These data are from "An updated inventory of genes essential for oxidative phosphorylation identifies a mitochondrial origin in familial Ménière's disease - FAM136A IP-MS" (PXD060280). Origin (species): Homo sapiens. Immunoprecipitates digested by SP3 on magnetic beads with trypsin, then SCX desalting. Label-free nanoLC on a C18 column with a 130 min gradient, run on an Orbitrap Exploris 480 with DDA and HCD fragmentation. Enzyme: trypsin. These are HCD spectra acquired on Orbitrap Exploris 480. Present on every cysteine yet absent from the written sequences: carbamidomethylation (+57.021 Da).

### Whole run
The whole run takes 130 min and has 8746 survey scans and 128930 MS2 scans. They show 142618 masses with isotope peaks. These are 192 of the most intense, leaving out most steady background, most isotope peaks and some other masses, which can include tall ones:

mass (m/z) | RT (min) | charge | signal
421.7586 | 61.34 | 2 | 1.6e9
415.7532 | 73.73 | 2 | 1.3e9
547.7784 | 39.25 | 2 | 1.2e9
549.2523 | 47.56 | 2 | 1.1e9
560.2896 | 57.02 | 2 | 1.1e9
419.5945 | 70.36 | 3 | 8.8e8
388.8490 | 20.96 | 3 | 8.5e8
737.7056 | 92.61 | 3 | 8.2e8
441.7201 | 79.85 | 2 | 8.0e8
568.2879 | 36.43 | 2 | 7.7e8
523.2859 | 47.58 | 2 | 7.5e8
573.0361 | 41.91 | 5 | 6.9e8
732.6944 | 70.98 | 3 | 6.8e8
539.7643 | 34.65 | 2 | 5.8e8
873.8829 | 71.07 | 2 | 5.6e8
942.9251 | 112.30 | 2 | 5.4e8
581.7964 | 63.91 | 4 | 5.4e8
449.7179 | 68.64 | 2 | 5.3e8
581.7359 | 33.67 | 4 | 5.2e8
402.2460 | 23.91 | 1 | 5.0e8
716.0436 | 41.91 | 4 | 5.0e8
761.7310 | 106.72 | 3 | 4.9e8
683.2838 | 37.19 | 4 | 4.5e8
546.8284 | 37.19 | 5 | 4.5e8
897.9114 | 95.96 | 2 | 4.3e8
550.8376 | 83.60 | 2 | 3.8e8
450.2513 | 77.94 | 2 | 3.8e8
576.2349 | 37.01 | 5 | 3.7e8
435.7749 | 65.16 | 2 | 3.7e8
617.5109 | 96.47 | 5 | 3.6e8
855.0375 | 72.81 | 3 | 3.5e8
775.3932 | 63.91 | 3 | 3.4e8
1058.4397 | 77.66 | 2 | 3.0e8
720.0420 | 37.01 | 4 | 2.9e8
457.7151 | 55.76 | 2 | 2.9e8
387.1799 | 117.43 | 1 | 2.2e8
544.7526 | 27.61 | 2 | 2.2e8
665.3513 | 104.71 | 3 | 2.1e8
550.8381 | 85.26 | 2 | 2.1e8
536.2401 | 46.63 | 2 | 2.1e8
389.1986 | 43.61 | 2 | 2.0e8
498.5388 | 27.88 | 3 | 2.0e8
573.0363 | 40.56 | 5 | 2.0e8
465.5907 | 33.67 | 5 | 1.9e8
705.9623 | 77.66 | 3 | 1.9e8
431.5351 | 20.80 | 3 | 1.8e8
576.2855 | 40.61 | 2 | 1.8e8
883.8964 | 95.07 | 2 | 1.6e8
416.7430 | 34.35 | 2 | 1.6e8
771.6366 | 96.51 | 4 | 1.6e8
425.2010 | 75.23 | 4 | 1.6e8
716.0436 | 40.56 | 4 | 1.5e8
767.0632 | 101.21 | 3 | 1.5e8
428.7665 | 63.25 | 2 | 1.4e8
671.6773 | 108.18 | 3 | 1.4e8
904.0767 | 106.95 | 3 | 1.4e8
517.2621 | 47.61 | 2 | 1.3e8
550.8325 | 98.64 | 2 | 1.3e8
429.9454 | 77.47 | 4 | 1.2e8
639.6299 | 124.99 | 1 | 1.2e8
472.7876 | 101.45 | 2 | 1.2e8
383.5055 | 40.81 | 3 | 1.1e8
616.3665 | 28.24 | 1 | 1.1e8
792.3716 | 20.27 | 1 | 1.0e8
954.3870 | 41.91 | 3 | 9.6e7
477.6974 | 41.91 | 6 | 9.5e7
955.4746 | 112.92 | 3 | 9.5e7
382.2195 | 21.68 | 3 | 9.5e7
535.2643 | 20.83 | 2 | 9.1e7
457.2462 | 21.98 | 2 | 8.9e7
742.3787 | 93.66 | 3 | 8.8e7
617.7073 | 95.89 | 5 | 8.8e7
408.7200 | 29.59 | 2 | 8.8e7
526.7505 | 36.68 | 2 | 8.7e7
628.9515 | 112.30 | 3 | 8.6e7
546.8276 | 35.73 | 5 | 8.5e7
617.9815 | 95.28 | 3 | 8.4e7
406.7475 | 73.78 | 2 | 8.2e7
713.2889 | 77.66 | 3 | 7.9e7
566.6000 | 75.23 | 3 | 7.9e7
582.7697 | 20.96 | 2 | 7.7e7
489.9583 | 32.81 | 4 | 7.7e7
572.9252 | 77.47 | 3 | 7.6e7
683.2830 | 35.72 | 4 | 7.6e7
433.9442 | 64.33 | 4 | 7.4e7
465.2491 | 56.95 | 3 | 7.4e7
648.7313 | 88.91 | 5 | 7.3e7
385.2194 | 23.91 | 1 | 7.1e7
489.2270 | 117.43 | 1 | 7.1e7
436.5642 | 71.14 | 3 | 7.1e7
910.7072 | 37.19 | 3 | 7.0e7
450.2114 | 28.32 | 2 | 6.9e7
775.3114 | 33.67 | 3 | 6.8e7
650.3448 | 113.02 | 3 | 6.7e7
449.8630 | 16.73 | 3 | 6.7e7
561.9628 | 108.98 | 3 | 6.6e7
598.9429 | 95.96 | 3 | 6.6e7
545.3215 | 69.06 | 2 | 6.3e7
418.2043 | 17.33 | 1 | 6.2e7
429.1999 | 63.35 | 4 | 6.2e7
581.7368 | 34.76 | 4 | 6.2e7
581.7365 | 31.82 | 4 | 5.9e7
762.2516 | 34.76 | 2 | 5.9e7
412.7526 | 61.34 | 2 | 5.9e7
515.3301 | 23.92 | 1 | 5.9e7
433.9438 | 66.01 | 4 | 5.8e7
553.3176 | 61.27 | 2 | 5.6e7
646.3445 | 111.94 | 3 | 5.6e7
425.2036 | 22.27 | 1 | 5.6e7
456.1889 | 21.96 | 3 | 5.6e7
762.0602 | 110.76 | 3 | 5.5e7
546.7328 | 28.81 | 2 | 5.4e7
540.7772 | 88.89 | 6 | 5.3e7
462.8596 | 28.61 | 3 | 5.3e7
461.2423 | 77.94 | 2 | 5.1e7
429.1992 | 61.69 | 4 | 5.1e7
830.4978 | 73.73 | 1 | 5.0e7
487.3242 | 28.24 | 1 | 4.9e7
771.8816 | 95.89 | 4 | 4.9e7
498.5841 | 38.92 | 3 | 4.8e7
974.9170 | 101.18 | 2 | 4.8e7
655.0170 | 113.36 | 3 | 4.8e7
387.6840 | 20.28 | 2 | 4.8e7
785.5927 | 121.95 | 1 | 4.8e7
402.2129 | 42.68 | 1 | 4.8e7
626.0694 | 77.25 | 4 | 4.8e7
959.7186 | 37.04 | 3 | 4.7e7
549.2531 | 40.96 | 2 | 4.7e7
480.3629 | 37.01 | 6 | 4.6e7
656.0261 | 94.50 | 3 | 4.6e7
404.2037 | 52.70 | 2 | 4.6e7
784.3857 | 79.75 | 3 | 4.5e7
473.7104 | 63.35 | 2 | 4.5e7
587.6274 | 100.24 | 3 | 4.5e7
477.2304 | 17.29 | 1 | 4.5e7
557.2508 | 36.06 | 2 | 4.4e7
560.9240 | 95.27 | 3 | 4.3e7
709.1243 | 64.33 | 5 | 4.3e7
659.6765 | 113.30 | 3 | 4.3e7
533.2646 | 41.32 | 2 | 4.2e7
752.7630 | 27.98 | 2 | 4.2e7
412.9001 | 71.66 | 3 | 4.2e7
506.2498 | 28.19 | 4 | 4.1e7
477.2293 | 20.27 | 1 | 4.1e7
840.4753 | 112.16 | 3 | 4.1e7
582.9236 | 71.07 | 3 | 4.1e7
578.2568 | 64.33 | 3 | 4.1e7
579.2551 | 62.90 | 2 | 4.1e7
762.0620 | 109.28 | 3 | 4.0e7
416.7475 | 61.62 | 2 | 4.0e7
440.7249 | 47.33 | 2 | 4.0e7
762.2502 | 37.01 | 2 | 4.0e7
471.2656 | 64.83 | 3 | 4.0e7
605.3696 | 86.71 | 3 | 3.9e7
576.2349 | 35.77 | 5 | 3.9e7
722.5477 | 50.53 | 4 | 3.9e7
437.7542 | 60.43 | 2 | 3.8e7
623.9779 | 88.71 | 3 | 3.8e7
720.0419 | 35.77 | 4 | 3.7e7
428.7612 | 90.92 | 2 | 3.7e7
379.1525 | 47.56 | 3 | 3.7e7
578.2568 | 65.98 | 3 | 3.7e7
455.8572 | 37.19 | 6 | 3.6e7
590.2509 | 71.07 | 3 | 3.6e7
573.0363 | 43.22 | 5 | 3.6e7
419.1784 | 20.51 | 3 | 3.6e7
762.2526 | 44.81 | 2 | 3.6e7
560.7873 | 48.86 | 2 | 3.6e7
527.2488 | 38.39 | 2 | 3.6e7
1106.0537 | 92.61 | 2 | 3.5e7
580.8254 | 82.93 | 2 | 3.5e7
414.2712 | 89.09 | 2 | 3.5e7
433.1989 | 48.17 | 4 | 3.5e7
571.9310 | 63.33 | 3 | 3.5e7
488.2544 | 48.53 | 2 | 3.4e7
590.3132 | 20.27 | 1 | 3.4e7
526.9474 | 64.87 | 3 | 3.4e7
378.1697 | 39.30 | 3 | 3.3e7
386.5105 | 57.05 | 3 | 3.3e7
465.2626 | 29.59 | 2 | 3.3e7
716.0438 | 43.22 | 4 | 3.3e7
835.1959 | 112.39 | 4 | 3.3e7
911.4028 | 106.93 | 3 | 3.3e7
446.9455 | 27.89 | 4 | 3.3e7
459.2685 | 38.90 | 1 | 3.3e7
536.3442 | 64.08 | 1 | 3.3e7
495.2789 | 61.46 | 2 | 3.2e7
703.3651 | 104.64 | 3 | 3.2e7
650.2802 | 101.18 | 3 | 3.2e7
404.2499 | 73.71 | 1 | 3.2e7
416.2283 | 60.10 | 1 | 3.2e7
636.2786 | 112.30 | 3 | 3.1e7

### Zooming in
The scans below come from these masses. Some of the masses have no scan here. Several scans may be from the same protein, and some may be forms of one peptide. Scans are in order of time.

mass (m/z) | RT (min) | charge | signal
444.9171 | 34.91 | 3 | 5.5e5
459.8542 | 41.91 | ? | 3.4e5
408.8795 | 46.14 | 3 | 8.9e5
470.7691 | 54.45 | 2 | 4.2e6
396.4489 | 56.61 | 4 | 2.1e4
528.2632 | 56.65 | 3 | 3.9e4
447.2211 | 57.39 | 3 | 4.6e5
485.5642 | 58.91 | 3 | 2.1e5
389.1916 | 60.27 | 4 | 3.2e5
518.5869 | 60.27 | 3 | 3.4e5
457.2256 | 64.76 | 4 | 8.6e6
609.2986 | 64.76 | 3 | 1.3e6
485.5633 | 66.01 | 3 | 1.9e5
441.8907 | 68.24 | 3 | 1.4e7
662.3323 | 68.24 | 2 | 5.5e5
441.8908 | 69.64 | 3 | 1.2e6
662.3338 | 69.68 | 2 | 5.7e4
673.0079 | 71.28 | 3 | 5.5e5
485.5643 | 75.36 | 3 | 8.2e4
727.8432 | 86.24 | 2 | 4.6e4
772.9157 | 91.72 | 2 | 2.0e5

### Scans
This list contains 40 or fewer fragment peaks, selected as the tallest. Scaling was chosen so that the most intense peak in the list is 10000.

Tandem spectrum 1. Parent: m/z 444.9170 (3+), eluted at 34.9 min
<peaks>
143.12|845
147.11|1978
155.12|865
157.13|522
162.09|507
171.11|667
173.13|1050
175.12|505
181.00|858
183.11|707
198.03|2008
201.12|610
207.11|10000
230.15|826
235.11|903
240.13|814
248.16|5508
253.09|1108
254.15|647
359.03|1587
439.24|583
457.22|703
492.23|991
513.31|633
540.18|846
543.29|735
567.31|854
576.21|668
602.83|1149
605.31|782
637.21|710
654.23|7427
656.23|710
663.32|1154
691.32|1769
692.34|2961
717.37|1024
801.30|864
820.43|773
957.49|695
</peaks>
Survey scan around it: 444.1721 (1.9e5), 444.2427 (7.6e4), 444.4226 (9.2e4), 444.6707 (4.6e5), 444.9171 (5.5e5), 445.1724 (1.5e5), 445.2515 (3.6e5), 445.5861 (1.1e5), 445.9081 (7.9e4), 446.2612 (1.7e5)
Leading candidate: KAALEKSLEDTK - very strong
Protein: Keratin, type I cytoskeletal 9 (KRT9, P35527) (or a close relative)
Peak annotations:
ion	m/z
y1	147.11
b2-NH3	183.11
y2-H2O	230.15
y2	248.16
b3-NH3	254.15
prec-NH3^3	439.24
y4	492.23
b5	513.31
b10^2	543.29
y10^2	567.31
y11^2	602.83
y5	605.31
y6	692.34
y7	820.43

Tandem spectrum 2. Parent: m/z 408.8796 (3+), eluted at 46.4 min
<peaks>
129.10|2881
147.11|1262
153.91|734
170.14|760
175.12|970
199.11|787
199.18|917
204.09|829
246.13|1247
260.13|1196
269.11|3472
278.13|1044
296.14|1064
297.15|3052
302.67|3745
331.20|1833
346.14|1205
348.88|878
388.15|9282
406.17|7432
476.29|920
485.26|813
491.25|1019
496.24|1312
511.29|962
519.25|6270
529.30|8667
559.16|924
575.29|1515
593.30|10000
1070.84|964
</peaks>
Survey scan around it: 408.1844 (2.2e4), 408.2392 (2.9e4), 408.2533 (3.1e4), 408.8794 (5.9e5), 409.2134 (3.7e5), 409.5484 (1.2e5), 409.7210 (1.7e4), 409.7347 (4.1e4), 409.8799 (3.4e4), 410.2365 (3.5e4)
Leading candidate: HMHLIPTM(ox)TK - very strong
Protein: Protein FAM136A (FAM136A, Q96C01)
Peak annotations:
ion	m/z
y1-H2O	129.10
y1	147.11
internal PT	199.11
b4^2	260.13
b2	269.11
y5^2	297.15
y3-CH4SO	331.20
internal PTM(ox)	346.14
b3-H2O	388.15
b3	406.17
a4	491.25
y4	496.24
b4	519.25
y5-CH4SO	529.30
y5-H2O	575.29
y5	593.30

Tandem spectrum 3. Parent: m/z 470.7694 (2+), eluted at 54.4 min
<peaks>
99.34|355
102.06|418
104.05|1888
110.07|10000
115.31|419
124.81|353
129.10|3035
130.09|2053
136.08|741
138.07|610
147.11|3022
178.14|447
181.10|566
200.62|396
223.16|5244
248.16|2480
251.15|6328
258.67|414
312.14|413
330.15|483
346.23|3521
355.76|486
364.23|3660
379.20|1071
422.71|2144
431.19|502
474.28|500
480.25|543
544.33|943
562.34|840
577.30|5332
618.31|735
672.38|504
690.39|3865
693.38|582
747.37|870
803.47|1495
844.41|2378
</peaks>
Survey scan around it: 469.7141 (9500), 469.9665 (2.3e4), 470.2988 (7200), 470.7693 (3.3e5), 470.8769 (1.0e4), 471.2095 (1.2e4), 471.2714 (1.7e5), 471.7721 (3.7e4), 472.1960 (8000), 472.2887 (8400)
Leading candidate: HLIPTMTK - very strong
Protein: Protein FAM136A (FAM136A, Q96C01)
Peak annotations:
ion	m/z
Imm-M	104.05
Imm-H	110.07
y1-H2O	129.10
y1-NH3	130.09
y1	147.11
a2	223.16
y2	248.16
b2	251.15
internal PTM	330.15
b3-H2O	346.23
b3	364.23
y3	379.20
y4	480.25
b5-H2O	544.33
b5	562.34
y5	577.30
y6-H2O	672.38
y6	690.39
b6	693.38
y7	803.47

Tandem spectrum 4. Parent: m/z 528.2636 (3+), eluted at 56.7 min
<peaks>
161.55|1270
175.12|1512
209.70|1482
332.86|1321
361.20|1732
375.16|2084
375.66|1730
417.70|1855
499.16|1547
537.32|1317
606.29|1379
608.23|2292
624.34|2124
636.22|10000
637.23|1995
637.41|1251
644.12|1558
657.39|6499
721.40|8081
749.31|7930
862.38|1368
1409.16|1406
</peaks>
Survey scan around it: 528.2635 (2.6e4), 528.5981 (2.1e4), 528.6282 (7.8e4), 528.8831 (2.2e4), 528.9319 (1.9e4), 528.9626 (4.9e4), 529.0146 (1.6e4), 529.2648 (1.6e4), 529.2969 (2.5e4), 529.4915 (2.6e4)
Leading candidate: DDHMHLIPTM(ox)TKK - strong
Protein: Protein FAM136A (FAM136A, Q96C01)
Peak annotations:
ion	m/z
y6^2	361.20
b6^2	375.16
b4	499.16
a5	608.23
y5	624.34
b5	636.22
y6-CH4SO	657.39
y6	721.40
b6	749.31
b7	862.38

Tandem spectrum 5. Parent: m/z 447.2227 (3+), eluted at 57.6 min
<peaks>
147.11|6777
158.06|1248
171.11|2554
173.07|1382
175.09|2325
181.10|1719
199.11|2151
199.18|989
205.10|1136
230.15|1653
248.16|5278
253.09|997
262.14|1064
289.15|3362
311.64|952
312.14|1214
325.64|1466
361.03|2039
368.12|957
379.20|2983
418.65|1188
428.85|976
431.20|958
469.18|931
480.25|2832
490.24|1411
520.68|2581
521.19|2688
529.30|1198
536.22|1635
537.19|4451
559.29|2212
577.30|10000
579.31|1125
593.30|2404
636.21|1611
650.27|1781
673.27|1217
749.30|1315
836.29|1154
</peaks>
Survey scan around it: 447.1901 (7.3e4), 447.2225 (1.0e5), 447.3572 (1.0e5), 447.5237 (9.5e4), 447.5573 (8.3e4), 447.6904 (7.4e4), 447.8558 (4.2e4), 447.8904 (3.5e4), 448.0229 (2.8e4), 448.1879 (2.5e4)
Relative to scan 3, the neutral mass is about 399.12 Da heavier. The peaks in common include that scan's y1, y2, y3, y4 and y5. Moved by the same mass: that scan's b2 to 650.27 (b5 here).
Leading candidate: DHM(ox)HLIPTMTK - very strong
Protein: Protein FAM136A (FAM136A, Q96C01)
Peak annotations:
ion	m/z
y1	147.11
internal PT-CO	171.11
y3-H2O^2	181.10
internal PT	199.11
y2-H2O	230.15
y2	248.16
b2	253.09
y5^2	289.15
b5^2	325.64
y3	379.20
internal PTMT	431.20
y4	480.25
b4	537.19
y5-H2O	559.29
y5	577.30
b5	650.27

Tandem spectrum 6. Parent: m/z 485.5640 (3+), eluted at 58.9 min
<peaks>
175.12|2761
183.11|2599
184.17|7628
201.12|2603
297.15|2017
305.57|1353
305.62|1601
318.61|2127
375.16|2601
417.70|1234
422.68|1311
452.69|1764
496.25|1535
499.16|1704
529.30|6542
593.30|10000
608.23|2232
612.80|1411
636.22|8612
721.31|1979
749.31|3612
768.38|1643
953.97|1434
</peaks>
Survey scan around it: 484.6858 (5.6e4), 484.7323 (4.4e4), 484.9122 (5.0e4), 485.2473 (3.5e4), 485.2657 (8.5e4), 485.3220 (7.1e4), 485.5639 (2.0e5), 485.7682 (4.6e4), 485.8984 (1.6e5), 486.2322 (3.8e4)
Relative to scan 4, this peptide measures about 128.10 Da lighter. The peaks in common include scan 4's b4, b5, b6 and b6^2. Moved by the same mass, divided by the ion's charge: scan 4's y5 to 496.25 (y4 here), y6 to 593.30 (y5 here), y6^2 to 297.15 (y5^2 here).
Leading candidate: DDHMHLIPTM(ox)TK - very strong
Protein: Protein FAM136A (FAM136A, Q96C01)
Peak annotations:
ion	m/z
y5^2	297.15
b5^2	318.61
b6^2	375.16
y4	496.25
b4	499.16
y5-CH4SO	529.30
y5	593.30
a5	608.23
b5	636.22
a6	721.31
b6	749.31

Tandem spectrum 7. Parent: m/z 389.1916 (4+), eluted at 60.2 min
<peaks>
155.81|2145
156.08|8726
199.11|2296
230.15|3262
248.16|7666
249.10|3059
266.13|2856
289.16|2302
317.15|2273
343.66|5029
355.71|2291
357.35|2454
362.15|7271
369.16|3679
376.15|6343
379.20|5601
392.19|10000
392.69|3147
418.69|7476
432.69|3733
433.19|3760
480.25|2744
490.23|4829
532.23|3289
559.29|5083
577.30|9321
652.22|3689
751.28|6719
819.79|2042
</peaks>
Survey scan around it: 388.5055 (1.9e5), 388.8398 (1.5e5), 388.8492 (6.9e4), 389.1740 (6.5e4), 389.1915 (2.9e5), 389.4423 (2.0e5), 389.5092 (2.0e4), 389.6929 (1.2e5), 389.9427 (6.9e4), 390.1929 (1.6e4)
Compared with scan 5, the neutral mass is about 214.09 Da heavier. Recurring here: that scan's y2, y3, y4, y5 and y5^2. Shifted by that mass, divided by the ion's charge: scan 5's b4 to 751.28 (b6 here), b5^2 to 432.69 (b7^2 here).
Leading candidate: VDDHM(ox)HLIPTMTK - strong
Protein: Protein FAM136A (FAM136A, Q96C01)
Peak annotations:
ion	m/z
y2-H2O	230.15
y2	248.16
y5^2	289.16
b6^2	376.15
y3	379.20
b7^2	432.69
b7^2 isotope	433.19
y4	480.25
y5-H2O	559.29
y5	577.30
b6	751.28

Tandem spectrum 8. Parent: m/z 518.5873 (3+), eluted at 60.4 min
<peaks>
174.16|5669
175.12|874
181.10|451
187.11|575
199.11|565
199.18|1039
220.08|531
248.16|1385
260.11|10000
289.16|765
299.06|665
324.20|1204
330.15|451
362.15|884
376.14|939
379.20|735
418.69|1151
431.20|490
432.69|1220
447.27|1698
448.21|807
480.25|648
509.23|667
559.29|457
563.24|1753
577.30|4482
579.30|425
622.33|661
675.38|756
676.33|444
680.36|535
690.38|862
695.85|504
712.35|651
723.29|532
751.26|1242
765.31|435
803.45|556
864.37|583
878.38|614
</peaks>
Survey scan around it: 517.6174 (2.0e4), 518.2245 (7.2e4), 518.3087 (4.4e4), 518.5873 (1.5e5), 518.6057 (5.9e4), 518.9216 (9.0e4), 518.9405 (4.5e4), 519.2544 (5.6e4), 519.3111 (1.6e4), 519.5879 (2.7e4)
The same neutral mass as scan 7, in a different charge state and at about the same time. Shared peaks include that scan's b6^2, b7^2, y2, y3, y4, y5 and y5^2.
Leading candidate: VDDHM(ox)HLIPTMTK - very strong
Protein: Protein FAM136A (FAM136A, Q96C01)
Peak annotations:
ion	m/z
y3-H2O^2	181.10
a2	187.11
y2	248.16
y5^2	289.16
internal PTM	330.15
b6^2	376.14
y3	379.20
internal PTMT	431.20
b7^2	432.69
y4	480.25
y5-H2O	559.29
y5	577.30
y6	690.38
b7	864.37

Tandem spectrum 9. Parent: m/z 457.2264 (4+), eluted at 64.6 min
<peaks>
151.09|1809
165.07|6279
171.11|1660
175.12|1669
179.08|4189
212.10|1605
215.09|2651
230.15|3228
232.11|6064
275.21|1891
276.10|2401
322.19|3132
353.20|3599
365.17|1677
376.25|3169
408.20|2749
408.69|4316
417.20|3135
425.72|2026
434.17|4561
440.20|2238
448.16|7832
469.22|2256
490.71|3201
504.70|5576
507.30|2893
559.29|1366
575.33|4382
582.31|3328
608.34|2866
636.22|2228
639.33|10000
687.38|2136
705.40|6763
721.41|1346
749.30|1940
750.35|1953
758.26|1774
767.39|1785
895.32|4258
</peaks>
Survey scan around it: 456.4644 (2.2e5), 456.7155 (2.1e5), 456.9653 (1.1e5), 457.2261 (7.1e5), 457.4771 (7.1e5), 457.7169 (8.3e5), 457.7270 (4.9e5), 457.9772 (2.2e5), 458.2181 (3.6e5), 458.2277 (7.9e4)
Leading candidate: CVDDHMHLIPTMTKK - very strong
Protein: Protein FAM136A (FAM136A, Q96C01)
Peak annotations:
ion	m/z
a2	232.11
y2	275.21
y6^2	353.20
y3	376.25
b7^2	448.16
b8^2	504.70
y4	507.30
internal PTMTK	559.29
y5	608.34
y6-H2O	687.38
y6	705.40
b6	758.26
b7	895.32

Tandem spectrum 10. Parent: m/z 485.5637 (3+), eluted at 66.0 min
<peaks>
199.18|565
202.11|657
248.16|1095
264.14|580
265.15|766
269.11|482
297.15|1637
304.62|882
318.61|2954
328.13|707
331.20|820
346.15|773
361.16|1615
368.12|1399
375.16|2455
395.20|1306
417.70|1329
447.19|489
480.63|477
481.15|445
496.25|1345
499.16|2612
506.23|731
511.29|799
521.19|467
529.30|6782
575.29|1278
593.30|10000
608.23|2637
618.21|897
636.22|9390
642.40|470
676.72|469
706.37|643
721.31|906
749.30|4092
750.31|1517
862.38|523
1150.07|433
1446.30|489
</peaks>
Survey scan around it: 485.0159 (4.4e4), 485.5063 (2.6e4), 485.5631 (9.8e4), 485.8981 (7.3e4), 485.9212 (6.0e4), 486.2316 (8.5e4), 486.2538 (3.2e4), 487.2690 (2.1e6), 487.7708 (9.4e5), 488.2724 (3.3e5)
The same precursor as scan 6, but 7 min later. Recurring here: that scan's b4, b5, b5^2, b6, b6^2, y4, y5 and y5^2.
Leading candidate: DDHMHLIPTM(ox)TK - very strong
Protein: Protein FAM136A (FAM136A, Q96C01)
Peak annotations:
ion	m/z
y2	248.16
y5-CH4SO^2	265.15
internal HM	269.11
y5^2	297.15
b5^2	318.61
internal PTM(ox)-H2O	328.13
y3-CH4SO	331.20
internal PTM(ox)	346.15
b3	368.12
b6^2	375.16
y3	395.20
internal PTM(ox)T	447.19
b4-H2O	481.15
y4	496.25
b4	499.16
internal DHMH	521.19
y5-CH4SO	529.30
y5-H2O	575.29
y5	593.30
a5	608.23
b5-H2O	618.21
b5	636.22
y6	706.37
a6	721.31
b6	749.30
b7	862.38

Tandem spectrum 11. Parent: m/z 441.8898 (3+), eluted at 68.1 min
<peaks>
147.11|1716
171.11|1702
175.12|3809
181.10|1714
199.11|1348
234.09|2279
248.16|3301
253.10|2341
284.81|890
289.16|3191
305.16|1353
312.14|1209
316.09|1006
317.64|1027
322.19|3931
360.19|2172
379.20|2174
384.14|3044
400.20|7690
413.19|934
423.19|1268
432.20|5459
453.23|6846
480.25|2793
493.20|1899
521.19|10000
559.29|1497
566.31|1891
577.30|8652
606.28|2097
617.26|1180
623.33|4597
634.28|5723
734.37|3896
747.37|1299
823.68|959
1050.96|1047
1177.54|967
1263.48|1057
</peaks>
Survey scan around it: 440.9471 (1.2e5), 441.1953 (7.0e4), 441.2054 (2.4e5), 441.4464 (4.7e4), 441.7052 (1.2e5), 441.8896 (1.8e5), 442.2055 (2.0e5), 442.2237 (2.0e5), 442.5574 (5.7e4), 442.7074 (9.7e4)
Relative to scan 5, the neutral mass is about 16.00 Da lighter. Recurring here: that scan's b2, y1, y2, y3, y4, y5 and y5^2. Moved by the same mass, divided by the ion's charge: scan 5's b4 to 521.19, b5 to 634.28, b5^2 to 317.64.
Leading candidate: DHMHLIPTMTK - very strong
Protein: Protein FAM136A (FAM136A, Q96C01)
Peak annotations:
ion	m/z
y1	147.11
internal PT-CO	171.11
y3-H2O^2	181.10
internal PT	199.11
y2	248.16
b2	253.10
y5^2	289.16
b5^2	317.64
y3	379.20
b3	384.14
y4	480.25
a4	493.20
b4	521.19
y5-H2O	559.29
y5	577.30
b5	634.28
b6	747.37
b10	1177.54

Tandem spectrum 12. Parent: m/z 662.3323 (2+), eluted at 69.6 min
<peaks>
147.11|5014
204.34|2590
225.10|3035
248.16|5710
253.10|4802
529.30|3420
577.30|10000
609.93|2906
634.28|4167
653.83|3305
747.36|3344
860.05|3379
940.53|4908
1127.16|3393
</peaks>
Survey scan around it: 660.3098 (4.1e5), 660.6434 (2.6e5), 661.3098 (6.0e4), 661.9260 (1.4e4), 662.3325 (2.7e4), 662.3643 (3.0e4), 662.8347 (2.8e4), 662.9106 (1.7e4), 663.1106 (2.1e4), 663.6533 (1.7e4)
The same neutral mass as scan 11, in a different charge state, but 2 min later. The peaks in common include that scan's b2, b5, b6, y1, y2 and y5.
Leading candidate: DHMHLIPTMTK - very strong
Protein: Protein FAM136A (FAM136A, Q96C01)
Peak annotations:
ion	m/z
y1	147.11
a2	225.10
y2	248.16
b2	253.10
y5	577.30
b5	634.28
prec-NH3^2	653.83
b6	747.36
y8	940.53

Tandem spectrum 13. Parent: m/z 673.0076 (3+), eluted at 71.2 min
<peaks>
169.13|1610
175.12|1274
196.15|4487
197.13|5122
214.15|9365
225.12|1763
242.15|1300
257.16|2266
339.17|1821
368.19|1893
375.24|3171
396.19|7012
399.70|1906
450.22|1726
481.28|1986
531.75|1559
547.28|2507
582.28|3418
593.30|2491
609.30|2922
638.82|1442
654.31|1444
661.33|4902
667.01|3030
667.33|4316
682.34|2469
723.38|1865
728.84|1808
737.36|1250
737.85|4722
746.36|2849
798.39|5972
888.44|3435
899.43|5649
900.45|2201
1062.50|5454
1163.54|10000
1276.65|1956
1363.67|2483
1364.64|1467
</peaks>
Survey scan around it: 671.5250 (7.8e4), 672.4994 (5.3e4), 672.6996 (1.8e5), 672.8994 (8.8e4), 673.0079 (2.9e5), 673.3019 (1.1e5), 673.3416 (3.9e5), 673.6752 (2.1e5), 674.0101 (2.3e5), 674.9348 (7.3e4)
Leading candidate: QIGGGIQSITYTHNGDISR - very strong
Protein: DNA-directed RNA polymerase, mitochondrial (POLRMT, O00411)
Peak annotations:
ion	m/z
y1	175.12
a2	214.15
b2-NH3	225.12
b2	242.15
b4-NH3	339.17
y3	375.24
b5-NH3	396.19
y7^2	399.70
y8^2	450.22
y9^2	531.75
y5	547.28
y10^2	582.28
y11^2	638.82
y6	661.33
prec-H2O^3	667.01
prec-NH3^3	667.33
y12^2	682.34
b8-H2O	723.38
y13-H2O^2	737.36
y13-NH3^2	737.85
y13^2	746.36
y7	798.39
y17^2	888.44
y8	899.43
y9	1062.50
y10	1163.54
y11	1276.65
y12	1363.67

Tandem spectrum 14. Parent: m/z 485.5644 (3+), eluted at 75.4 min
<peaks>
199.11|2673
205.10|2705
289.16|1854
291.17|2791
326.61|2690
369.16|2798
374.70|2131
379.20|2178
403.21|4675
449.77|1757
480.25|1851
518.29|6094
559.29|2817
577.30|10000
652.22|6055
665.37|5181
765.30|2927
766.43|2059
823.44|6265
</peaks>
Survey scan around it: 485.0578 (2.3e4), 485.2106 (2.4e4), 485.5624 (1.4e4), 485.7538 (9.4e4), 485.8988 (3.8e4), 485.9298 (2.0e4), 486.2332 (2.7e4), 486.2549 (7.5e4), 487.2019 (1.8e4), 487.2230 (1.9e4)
Relative to scan 7, the neutral mass is about 99.07 Da lighter. The peaks in common include that scan's y3, y4, y5 and y5^2. Moved by the same mass, divided by the ion's charge: scan 7's b6 to 652.22 (b5 here), b6^2 to 326.61 (b5^2 here).
Leading candidate: DDHM(ox)HLIPTMTK - strong
Protein: Protein FAM136A (FAM136A, Q96C01)
Peak annotations:
ion	m/z
internal PT	199.11
y5^2	289.16
b5^2	326.61
y3	379.20
y4	480.25
y5-H2O	559.29
y5	577.30
b5	652.22
b6	765.30

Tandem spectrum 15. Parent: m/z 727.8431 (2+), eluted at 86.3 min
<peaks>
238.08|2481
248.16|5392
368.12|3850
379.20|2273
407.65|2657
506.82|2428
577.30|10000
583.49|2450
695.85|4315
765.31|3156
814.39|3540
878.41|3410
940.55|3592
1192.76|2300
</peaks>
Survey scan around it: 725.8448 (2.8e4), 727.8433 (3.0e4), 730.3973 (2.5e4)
Same neutral mass as scan 14, at another charge, but 11 min later. The peaks in common include scan 14's b6, y3 and y5.
Leading candidate: DDHM(ox)HLIPTMTK - very strong
Protein: Protein FAM136A (FAM136A, Q96C01)
Peak annotations:
ion	m/z
y2	248.16
b3	368.12
y3	379.20
y5	577.30
prec-CH4SO^2	695.85
b6	765.31
b7-CH4SO	814.39
y8	940.55

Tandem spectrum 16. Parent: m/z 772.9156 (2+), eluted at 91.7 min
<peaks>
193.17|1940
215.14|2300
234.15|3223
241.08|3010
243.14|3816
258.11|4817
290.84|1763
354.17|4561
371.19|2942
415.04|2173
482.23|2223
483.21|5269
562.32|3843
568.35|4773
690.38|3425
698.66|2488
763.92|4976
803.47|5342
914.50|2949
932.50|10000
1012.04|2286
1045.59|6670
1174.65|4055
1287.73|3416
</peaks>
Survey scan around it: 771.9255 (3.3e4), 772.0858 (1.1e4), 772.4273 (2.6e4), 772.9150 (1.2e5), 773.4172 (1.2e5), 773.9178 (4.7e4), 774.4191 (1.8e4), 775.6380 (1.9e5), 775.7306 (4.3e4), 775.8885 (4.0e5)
Leading candidate: QELEIELQSQLSK - very strong
Protein: Keratin, type I cytoskeletal 9 (KRT9, P35527) (or a close relative)
Peak annotations:
ion	m/z
internal EL-CO	215.14
y2	234.15
b2-NH3	241.08
internal EL	243.14
b2	258.11
b3-NH3	354.17
b3	371.19
b4-H2O	482.23
b4-NH3	483.21
y5	562.32
y6	690.38
prec-H2O^2	763.92
y7	803.47
y8-H2O	914.50
y8	932.50
y9	1045.59
y10	1174.65
y11	1287.73

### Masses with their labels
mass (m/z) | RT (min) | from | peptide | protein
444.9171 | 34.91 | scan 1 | KAALEKSLEDTK | KRT9 (or a close relative)
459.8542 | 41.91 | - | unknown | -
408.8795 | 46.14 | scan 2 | HMHLIPTM(ox)TK | FAM136A
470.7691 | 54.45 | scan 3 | HLIPTMTK | FAM136A
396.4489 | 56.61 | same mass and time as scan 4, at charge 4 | DDHMHLIPTM(ox)TKK | FAM136A
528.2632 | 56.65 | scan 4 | DDHMHLIPTM(ox)TKK | FAM136A
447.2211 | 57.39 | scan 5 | DHM(ox)HLIPTMTK | FAM136A
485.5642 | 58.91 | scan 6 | DDHMHLIPTM(ox)TK | FAM136A
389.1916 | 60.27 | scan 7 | VDDHM(ox)HLIPTMTK | FAM136A
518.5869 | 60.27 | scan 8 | VDDHM(ox)HLIPTMTK | FAM136A
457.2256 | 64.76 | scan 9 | CVDDHMHLIPTMTKK | FAM136A
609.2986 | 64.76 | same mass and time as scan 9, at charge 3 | CVDDHMHLIPTMTKK | FAM136A
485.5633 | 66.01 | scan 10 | DDHMHLIPTM(ox)TK | FAM136A
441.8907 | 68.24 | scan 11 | DHMHLIPTMTK | FAM136A
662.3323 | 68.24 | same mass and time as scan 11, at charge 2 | DHMHLIPTMTK | FAM136A
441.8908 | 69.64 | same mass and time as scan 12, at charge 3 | DHMHLIPTMTK | FAM136A
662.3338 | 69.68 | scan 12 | DHMHLIPTMTK | FAM136A
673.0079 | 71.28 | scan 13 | QIGGGIQSITYTHNGDISR | POLRMT
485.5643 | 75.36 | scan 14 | DDHM(ox)HLIPTMTK | FAM136A
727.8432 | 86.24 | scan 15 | DDHM(ox)HLIPTMTK | FAM136A
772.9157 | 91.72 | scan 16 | QELEIELQSQLSK | KRT9 (or a close relative)

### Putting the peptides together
- Scans 1 and 16: 2 peptides of Keratin, type I cytoskeletal 9 (KRT9, P35527). These scans cover residues 378-402 of its 623 residues.
- Scans 2, 3, 4, 5, 6, 7, 8, 9, 10, 11, 12, 14 and 15: 7 peptides of Protein FAM136A (FAM136A, Q96C01). These scans cover residues 114-128 of its 138 residues.